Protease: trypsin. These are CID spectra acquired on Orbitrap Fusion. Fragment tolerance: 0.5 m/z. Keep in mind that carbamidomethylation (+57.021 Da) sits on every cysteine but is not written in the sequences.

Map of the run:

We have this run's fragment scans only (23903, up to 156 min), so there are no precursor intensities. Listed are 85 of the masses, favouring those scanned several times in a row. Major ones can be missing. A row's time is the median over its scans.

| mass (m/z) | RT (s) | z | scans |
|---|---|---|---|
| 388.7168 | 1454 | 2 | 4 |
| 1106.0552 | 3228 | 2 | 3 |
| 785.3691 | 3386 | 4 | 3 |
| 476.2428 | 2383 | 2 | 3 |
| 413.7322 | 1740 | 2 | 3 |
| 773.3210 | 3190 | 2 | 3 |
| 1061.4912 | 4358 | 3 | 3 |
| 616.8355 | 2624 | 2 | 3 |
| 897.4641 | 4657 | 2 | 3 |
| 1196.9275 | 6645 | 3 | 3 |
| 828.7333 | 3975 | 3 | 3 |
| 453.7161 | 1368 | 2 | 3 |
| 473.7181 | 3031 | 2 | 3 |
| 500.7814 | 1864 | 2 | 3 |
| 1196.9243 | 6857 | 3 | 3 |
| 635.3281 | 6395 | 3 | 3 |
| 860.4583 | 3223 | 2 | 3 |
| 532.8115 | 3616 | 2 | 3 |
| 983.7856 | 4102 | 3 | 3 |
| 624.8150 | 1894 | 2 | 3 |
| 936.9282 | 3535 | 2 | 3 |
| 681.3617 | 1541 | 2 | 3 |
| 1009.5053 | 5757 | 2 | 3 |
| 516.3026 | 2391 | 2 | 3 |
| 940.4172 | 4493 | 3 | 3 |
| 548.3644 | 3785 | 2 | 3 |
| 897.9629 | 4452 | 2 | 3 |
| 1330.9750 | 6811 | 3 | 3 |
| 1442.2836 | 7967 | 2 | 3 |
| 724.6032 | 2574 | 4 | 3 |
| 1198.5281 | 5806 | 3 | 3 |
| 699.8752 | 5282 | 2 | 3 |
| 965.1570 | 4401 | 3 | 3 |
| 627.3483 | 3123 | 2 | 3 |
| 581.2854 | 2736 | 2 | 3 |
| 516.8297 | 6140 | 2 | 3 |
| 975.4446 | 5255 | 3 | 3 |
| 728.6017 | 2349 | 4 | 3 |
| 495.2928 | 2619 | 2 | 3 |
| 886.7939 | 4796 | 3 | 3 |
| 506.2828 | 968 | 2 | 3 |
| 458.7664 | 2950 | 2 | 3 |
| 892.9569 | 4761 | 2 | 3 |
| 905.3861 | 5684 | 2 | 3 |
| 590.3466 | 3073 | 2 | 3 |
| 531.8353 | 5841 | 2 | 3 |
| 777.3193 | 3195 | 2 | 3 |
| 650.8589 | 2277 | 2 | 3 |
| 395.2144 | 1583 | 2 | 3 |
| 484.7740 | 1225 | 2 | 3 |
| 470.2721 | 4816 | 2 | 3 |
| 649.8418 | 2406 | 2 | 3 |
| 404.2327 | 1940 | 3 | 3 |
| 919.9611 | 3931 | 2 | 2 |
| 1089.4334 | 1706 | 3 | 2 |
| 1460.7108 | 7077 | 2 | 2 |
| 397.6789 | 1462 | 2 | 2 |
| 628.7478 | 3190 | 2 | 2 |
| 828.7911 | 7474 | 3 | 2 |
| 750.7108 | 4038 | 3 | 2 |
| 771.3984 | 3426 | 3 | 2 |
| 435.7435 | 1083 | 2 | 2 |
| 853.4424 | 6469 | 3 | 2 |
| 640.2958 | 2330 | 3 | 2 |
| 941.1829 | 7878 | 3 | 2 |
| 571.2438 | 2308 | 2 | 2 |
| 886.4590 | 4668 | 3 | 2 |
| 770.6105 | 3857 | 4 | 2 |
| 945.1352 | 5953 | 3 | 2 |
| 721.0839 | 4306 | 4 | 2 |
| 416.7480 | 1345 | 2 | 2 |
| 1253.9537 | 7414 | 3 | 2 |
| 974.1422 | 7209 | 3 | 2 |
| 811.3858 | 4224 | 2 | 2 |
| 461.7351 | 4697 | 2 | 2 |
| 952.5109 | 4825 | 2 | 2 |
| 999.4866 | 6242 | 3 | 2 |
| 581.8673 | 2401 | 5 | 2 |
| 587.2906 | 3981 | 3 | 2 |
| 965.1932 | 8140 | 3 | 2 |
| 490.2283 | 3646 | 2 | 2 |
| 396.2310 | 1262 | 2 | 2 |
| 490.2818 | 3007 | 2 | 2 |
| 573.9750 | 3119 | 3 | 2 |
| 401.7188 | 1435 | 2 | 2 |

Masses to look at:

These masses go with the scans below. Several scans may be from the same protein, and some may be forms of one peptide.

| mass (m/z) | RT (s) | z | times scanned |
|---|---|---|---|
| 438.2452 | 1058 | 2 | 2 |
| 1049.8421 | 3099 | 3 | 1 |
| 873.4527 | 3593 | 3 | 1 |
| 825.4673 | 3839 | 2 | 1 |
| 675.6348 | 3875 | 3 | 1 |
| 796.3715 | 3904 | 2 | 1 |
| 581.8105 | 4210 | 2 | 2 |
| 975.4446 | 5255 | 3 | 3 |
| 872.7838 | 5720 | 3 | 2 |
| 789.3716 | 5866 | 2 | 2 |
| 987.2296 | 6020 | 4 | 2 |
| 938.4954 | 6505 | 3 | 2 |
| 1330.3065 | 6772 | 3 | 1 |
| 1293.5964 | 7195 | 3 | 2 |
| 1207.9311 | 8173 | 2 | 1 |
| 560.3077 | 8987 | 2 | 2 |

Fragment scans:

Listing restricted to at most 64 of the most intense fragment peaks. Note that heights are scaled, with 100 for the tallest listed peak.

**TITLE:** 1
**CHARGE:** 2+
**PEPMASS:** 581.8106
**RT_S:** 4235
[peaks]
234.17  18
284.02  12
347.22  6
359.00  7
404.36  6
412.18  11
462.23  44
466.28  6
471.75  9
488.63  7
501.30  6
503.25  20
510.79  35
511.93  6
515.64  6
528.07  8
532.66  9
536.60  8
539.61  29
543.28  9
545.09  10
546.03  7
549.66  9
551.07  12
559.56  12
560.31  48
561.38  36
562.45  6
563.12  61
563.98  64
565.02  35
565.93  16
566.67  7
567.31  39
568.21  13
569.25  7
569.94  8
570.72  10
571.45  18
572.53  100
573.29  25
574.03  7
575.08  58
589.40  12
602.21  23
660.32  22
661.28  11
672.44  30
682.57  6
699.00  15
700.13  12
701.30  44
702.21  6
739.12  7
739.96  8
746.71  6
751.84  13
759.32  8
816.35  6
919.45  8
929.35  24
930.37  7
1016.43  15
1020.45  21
Putative peptide: [Carbamyl]-VTCVVVDISK
Chance of being right: 0.90
What each peak is:
234.17,y2
347.22,y3
462.23,y4
503.25,b4
510.79,y9 2+
543.28,y5-H2O
572.53,prec-H2O 2+
602.21,b5
660.32,y6
661.28,y6 13C
701.30,b6
702.21,b6 13C
759.32,y7
816.35,b7
919.45,y8
929.35,b8
930.37,b8 13C
1016.43,b9
1020.45,y9

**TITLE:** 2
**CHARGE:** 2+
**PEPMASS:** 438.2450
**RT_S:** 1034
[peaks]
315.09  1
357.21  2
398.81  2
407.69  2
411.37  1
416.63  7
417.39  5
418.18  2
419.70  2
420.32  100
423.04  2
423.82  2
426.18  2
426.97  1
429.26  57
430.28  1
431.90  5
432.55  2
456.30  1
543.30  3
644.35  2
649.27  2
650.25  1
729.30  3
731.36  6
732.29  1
Putative peptide: [Carbamyl]-TSTSPIVK
Chance of being right: 0.90
What each peak is:
420.32,b4
429.26,prec-H2O 2+
543.30,y5
729.30,b7
731.36,y7
732.29,y7 13C

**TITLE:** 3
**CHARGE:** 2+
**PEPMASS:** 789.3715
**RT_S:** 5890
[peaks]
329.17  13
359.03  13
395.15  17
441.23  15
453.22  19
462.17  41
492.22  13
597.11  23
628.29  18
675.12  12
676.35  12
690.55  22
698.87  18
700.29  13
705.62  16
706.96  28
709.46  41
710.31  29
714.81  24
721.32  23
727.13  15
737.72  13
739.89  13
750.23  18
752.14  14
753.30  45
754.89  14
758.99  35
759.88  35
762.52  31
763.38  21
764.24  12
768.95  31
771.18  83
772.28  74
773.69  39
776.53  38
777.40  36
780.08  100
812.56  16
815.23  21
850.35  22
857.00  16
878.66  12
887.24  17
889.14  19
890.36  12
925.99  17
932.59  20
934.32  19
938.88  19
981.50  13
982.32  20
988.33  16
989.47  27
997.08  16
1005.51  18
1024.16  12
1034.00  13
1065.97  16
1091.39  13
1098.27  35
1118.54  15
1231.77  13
Putative peptide: [Carbamyl]-DSTYSMSSTLTLTK
Chance of being right: 0.60
What each peak is:
462.17,y4
597.11,b5
676.35,y6
763.38,y7
764.24,y7 13C
780.08,prec-H2O 2+
815.23,b7
850.35,y8
981.50,y9
1098.27,b10-H2O

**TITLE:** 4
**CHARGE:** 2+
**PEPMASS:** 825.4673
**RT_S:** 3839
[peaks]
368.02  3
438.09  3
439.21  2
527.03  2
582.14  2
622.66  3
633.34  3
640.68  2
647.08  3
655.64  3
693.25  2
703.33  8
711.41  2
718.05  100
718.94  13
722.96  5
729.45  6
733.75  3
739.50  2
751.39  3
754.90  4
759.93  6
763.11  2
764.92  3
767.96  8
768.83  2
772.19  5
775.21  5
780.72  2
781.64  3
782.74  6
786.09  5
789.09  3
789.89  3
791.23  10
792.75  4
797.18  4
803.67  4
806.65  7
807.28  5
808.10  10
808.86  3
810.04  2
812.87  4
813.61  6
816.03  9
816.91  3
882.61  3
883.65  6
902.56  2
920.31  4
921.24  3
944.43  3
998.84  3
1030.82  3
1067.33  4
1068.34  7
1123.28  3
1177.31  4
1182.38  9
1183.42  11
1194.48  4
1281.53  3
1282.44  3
Putative peptide: NKIIIAETWLSSFK
Chance of being right: 0.90
What each peak is:
816.03,prec-H2O 2+
883.65,b8
1182.38,b10

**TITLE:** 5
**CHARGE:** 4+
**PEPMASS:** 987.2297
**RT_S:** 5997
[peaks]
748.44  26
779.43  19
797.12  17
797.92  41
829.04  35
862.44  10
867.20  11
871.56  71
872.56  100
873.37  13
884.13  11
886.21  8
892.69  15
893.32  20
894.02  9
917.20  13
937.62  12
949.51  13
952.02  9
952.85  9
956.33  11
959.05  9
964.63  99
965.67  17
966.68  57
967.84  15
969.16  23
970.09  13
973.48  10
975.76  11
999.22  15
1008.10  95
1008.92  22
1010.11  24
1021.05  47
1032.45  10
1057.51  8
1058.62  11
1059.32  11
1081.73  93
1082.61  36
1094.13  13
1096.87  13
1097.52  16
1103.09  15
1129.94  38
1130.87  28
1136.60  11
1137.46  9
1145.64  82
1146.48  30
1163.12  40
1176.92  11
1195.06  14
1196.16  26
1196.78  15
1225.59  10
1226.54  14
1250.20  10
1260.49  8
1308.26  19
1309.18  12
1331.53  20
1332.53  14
Putative peptide: VTCVVVDISKDDPEVQFSWFVDDVEVHTAQTQPR
Chance of being right: 0.99
What each peak is:
779.43,b14 2+
797.92,y14 2+
829.04,b15 2+
871.56,y15 2+
872.56,y22 3+
964.63,y16 2+
966.68,b17 2+
973.48,b9
1008.10,y17 2+
1010.11,b18 2+
1021.05,y26 3+
1081.73,y18 2+
1103.09,b19 2+
1129.94,y29 3+
1145.64,y19 2+
1163.12,y30 3+
1195.06,y20 2+
1308.26,y22 2+
1331.53,b12
1332.53,b12 13C

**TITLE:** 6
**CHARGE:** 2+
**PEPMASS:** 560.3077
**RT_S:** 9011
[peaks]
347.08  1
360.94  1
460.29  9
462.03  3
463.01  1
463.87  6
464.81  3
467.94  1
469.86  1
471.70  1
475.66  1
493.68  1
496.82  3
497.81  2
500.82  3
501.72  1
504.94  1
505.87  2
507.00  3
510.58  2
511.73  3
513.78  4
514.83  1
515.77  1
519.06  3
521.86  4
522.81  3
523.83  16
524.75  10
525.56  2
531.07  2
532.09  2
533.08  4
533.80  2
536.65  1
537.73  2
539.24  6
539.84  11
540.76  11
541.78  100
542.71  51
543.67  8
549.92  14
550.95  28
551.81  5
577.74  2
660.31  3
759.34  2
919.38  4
Against scan 1, this peptide measures about 43.01 Da lighter. Shared peaks include that scan's y4, y6, y7 and y8.
Putative peptide: VTCVVVDISK
Chance of being right: 0.90
What each peak is:
460.29,b4 or y8 2+
462.03,y4
463.01,y4 13C
550.95,prec-H2O 2+
660.31,y6
759.34,y7
919.38,y8

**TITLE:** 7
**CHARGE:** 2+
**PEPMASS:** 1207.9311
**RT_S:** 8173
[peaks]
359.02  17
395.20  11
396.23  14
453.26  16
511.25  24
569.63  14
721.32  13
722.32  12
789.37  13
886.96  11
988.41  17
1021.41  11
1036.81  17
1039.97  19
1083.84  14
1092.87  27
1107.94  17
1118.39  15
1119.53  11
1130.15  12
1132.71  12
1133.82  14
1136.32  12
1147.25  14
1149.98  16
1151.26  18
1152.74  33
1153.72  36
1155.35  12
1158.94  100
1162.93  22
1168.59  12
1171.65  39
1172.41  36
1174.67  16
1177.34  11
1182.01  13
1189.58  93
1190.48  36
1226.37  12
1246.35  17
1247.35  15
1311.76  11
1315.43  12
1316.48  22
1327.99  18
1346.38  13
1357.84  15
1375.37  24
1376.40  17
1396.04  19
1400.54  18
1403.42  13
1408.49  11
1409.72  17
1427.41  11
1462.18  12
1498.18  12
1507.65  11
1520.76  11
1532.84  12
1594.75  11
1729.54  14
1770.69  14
Putative peptide: MYHHEDDTNSDMNSDDDMSR
Chance of being right: 0.60
What each peak is:
721.32,y6-NH3

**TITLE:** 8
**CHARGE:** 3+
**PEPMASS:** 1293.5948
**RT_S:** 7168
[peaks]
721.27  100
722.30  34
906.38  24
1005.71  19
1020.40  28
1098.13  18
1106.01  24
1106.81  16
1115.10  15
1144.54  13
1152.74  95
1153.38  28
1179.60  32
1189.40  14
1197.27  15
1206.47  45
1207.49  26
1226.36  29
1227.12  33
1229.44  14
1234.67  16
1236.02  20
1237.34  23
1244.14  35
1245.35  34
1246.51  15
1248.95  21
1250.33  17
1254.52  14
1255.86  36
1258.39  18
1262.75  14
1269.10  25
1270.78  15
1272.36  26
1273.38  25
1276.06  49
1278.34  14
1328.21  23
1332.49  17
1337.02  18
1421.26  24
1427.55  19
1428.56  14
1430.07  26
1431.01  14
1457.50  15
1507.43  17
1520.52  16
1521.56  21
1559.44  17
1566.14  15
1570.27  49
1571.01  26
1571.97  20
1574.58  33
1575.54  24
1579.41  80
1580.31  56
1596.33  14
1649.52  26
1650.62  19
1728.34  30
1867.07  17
Putative peptide: DKVSLTCM[Oxidation]ITDFFPEDITVEWQWNGQPAENYK with an M+1 precursor
Chance of being right: 0.70
Also possible: DKVSLTCM[Oxidation]ITDFFPEDITVEWQ[Deamidated]WNGQPAENYK (prob. 0.20)
What each peak is, taking the likeliest candidate:
721.27,y6
722.30,y6 13C
906.38,y8
1020.40,y9
1106.01,b19-H2O 2+
1115.10,b19 2+
1152.74,y19 2+
1179.60,b20 2+
1206.47,y10
1207.49,y10 13C
1226.36,y20 2+
1337.02,b22 2+
1427.55,b12
1428.56,b12 13C
1430.07,b23 2+
1520.52,y12
1570.27,b26-H2O 2+
1574.58,b13
1575.54,b13 13C
1579.41,b26 2+
1649.52,y13
1650.62,y13 13C

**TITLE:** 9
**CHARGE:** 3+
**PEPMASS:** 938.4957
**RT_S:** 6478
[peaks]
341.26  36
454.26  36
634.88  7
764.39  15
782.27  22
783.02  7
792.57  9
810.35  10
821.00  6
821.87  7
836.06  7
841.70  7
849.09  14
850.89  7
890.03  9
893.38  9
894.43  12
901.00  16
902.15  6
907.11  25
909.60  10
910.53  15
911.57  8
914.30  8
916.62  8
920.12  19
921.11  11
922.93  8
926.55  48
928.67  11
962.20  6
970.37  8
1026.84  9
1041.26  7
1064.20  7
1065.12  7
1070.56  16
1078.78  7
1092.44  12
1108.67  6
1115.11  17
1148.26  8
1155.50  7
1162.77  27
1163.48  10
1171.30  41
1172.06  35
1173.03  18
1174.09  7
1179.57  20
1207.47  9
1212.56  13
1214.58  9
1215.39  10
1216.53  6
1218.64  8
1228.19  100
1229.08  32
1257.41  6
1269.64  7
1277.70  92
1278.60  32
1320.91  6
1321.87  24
Putative peptide: no peptide assigned

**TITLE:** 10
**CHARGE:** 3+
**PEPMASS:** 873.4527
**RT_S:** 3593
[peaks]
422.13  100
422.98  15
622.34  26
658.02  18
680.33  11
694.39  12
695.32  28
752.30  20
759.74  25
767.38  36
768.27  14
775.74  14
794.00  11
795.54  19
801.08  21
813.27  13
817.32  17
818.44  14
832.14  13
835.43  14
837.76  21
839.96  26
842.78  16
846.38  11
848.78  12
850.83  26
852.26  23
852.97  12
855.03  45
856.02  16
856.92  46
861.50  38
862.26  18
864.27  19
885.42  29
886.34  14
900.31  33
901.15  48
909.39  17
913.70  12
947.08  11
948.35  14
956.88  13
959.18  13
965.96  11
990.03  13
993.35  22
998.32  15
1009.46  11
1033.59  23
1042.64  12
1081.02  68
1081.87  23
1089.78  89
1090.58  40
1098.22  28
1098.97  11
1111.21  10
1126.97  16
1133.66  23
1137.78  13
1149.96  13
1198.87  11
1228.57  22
Putative peptide: [Dimethyl]-DVVM[Oxidation]TQTPLSLPVSLGDQASISCR
Chance of being right: 0.25
What each peak is:
422.13,y3
422.98,y3 13C
622.34,y5
695.32,y13 2+
795.54,y15 2+
852.26,y16 2+
900.31,y17 2+
993.35,y9
1042.64,b20 2+
1098.97,b21 2+

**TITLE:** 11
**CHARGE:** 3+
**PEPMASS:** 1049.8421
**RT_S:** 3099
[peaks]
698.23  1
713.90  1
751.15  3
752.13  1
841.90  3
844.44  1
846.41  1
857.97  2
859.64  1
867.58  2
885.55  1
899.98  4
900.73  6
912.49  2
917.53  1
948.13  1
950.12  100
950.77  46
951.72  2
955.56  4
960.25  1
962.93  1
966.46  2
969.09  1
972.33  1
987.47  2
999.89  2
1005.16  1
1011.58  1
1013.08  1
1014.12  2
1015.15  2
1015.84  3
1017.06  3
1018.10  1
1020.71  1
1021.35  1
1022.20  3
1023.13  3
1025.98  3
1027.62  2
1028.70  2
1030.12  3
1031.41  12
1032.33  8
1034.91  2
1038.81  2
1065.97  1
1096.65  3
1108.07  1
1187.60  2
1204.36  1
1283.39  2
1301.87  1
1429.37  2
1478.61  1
Putative peptide: EQEAQESWLQARERECQSQEELLLR with an M+2 precursor
Chance of being right: 0.50
What each peak is:
900.73,y7
950.12,y15-H2O 2+
1014.12,y16-H2O 2+
1015.84,b16 2+
1187.60,b19 2+

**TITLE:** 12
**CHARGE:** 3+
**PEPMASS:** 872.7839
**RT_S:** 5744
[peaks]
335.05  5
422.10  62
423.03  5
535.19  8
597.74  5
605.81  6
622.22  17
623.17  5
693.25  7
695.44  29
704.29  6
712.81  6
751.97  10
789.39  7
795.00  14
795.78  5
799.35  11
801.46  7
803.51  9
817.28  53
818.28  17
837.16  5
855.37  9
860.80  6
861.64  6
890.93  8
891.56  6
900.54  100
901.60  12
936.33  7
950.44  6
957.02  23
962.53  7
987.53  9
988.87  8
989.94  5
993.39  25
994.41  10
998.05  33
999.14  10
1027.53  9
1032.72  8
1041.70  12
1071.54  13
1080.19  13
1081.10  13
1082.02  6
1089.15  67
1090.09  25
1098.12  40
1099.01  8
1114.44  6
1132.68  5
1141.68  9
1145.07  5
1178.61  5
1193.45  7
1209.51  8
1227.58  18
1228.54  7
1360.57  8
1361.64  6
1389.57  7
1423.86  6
Putative peptide: [Dimethyl]-DVLMTQTPLSLPVSLGDQASISCR
Chance of being right: 0.90
What each peak is:
335.05,y2
422.10,y3
423.03,y3 13C
535.19,y4
622.22,y5
623.17,y5 13C
693.25,y6
695.44,y13 2+
751.97,y14 2+
789.39,a7
799.35,b7-H2O
803.51,b15-H2O 2+
817.28,b7
818.28,b7 13C
891.56,y17-H2O 2+
900.54,y17 2+
936.33,y8
962.53,b18 2+
988.87,b19-H2O 2+
993.39,y9
994.41,y9 13C
998.05,b19 2+
1027.53,b9
1032.72,b20-H2O 2+
1041.70,b20 2+
1089.15,b21-H2O 2+
1098.12,b21 2+
1114.44,b10
1132.68,b22-H2O 2+
1141.68,b22 2+
1178.61,y22-H2O 2+
1193.45,y11
1209.51,b11-H2O
1227.58,b11
1228.54,b11 13C
1389.57,y13
1423.86,b13

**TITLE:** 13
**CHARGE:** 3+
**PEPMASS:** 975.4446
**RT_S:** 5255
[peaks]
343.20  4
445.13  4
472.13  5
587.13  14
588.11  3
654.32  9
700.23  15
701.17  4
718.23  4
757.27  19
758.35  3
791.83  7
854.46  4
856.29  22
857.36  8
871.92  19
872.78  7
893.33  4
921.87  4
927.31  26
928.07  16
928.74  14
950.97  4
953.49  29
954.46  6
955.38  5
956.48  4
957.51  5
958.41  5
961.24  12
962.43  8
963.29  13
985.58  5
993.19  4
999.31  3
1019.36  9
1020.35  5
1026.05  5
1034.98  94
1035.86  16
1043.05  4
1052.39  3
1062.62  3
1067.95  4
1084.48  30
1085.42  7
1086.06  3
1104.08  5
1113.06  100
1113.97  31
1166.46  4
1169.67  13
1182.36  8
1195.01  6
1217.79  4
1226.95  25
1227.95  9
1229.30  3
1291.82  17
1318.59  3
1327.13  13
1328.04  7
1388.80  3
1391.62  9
Putative peptide: [Carbamyl]-VEAEDLGVYYCFQGSHVPYTFGGGTK
Chance of being right: 0.90
What each peak is:
343.20,b3
472.13,b4
587.13,b5
588.11,b5 13C
654.32,y13 2+
700.23,b6
701.17,b6 13C
718.23,y14 2+
757.27,b7
758.35,b7 13C
791.83,y15 2+
856.29,b8
857.36,b8 13C
871.92,y16 2+
927.31,y9
953.49,y17 2+
999.31,b17 2+
1019.36,b9
1020.35,b9 13C
1034.98,y18 2+
1084.48,y19 2+
1113.06,y20 2+
1169.67,y21 2+
1182.36,b10
1226.95,y22 2+
1291.82,y23 2+
1327.13,y24 2+
1391.62,y25 2+

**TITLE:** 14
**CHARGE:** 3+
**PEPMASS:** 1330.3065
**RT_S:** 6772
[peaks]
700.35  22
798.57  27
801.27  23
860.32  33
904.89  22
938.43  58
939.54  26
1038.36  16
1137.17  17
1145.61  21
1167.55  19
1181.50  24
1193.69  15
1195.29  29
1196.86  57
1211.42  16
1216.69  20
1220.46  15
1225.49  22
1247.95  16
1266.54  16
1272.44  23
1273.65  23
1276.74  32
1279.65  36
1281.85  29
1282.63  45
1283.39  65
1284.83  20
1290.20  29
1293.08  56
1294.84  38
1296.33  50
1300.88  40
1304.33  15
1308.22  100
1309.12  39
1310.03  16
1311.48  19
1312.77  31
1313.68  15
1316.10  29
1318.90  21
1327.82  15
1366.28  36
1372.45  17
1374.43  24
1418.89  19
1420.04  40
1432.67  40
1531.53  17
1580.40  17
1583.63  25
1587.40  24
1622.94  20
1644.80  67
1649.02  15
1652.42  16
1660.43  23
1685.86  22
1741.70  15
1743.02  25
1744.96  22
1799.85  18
Putative peptide: no peptide assigned

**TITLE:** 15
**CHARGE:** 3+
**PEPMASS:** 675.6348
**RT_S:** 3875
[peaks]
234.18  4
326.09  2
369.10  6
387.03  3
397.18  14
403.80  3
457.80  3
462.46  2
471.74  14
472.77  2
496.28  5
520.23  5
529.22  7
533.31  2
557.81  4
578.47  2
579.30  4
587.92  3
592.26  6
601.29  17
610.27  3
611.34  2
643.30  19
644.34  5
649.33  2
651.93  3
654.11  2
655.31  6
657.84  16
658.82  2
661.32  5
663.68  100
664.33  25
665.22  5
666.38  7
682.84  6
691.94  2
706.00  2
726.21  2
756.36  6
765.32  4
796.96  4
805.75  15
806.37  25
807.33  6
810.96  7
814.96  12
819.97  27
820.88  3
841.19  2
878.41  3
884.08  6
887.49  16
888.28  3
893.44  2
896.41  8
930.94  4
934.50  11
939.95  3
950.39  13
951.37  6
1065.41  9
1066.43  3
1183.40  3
Putative peptide: [Carbamyl]-NTQPIM[Oxidation]DTDGSYFVYSK
Chance of being right: 0.85
What each peak is:
234.18,y2
369.10,b3-H2O
387.03,b3
397.18,y3
403.80,y6 2+
471.74,b8-H2O 2+
496.28,y4
529.22,b9-H2O 2+
533.31,y9 2+
579.30,b5-H2O
601.29,b11-H2O 2+
610.27,b11 2+
643.30,y5
644.34,y5 13C
691.94,b12 2+
765.32,b13 2+
805.75,b14-H2O 2+
806.37,y6
807.33,y6 13C
814.96,b14 2+
819.97,y14 2+
884.08,y15 2+
887.49,b15-H2O 2+
893.44,y7
896.41,b15 2+
934.50,y16 2+
939.95,b16 2+
950.39,y8
951.37,y8 13C
1065.41,y9
1066.43,y9 13C

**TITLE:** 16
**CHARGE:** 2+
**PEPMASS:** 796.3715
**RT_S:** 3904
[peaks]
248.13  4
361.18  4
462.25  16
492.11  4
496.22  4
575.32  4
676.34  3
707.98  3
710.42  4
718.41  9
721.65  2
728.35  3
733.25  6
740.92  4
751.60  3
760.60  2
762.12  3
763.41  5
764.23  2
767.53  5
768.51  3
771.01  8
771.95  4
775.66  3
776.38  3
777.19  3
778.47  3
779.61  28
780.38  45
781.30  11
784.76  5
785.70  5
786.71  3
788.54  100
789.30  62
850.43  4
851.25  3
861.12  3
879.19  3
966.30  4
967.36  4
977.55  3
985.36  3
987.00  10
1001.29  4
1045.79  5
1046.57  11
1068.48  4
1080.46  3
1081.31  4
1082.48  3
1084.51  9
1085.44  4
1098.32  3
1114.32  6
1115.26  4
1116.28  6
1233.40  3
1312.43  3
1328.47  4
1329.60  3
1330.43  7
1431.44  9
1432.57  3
Putative peptide: CAASSDTNSSTLLEK[Label:13C(6)15N(2)]
Chance of being right: 0.25
What each peak is:
767.53,y7-H2O
1431.44,y14
1432.57,y14 13C

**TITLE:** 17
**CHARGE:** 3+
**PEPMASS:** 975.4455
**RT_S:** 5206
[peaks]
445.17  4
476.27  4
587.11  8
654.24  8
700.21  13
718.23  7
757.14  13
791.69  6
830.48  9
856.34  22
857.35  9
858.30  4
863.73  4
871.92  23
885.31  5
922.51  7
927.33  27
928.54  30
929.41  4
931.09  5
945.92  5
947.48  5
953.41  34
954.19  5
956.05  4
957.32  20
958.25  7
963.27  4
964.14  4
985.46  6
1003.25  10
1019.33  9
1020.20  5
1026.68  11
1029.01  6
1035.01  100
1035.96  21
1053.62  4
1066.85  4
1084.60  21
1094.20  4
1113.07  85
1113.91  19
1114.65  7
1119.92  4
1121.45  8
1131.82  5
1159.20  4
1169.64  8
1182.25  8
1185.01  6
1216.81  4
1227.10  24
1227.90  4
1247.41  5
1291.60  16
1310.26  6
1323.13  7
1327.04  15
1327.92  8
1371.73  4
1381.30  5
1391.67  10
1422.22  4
The same precursor as scan 13. The peaks in common include that scan's y18 2+, y19 2+, y20 2+, y21 2+, y22 2+, y23 2+, y24 2+ and y25 2+.
Putative peptide: [Carbamyl]-VEAEDLGVYYCFQGSHVPYTFGGGTK
Chance of being right: 0.90
What each peak is:
587.11,b5
654.24,y13 2+
700.21,b6
718.23,y14 2+
757.14,b7
791.69,y15 2+
830.48,y8
856.34,b8
857.35,b8 13C
871.92,y16 2+
927.33,y9
928.54,y25 3+
953.41,y17 2+
1019.33,b9
1020.20,b9 13C
1035.01,y18 2+
1084.60,y19 2+
1113.07,y20 2+
1169.64,y21 2+
1227.10,y22 2+
1291.60,y23 2+
1327.04,y24 2+
1391.67,y25 2+

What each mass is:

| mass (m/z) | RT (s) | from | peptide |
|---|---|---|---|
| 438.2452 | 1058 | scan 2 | [Carbamyl]-TSTSPIVK |
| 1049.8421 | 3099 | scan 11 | EQEAQESWLQARERECQSQEELLLR with an M+2 precursor (only a guess) |
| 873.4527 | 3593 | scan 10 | [Dimethyl]-DVVM[Oxidation]TQTPLSLPVSLGDQASISCR (only a guess) |
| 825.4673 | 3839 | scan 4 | NKIIIAETWLSSFK |
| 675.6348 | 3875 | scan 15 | [Carbamyl]-NTQPIM[Oxidation]DTDGSYFVYSK |
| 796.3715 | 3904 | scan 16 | CAASSDTNSSTLLEK[Label:13C(6)15N(2)] (only a guess) |
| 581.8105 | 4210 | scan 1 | [Carbamyl]-VTCVVVDISK |
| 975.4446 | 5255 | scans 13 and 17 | [Carbamyl]-VEAEDLGVYYCFQGSHVPYTFGGGTK |
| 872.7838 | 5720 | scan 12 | [Dimethyl]-DVLMTQTPLSLPVSLGDQASISCR |
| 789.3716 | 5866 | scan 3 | [Carbamyl]-DSTYSMSSTLTLTK (uncertain) |
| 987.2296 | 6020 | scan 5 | VTCVVVDISKDDPEVQFSWFVDDVEVHTAQTQPR |
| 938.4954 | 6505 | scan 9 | not assigned |
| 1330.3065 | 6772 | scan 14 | not assigned |
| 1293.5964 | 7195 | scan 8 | DKVSLTCM[Oxidation]ITDFFPEDITVEWQWNGQPAENYK with an M+1 precursor (modification uncertain) |
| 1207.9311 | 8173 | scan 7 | MYHHEDDTNSDMNSDDDMSR (uncertain) |
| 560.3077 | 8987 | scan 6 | VTCVVVDISK |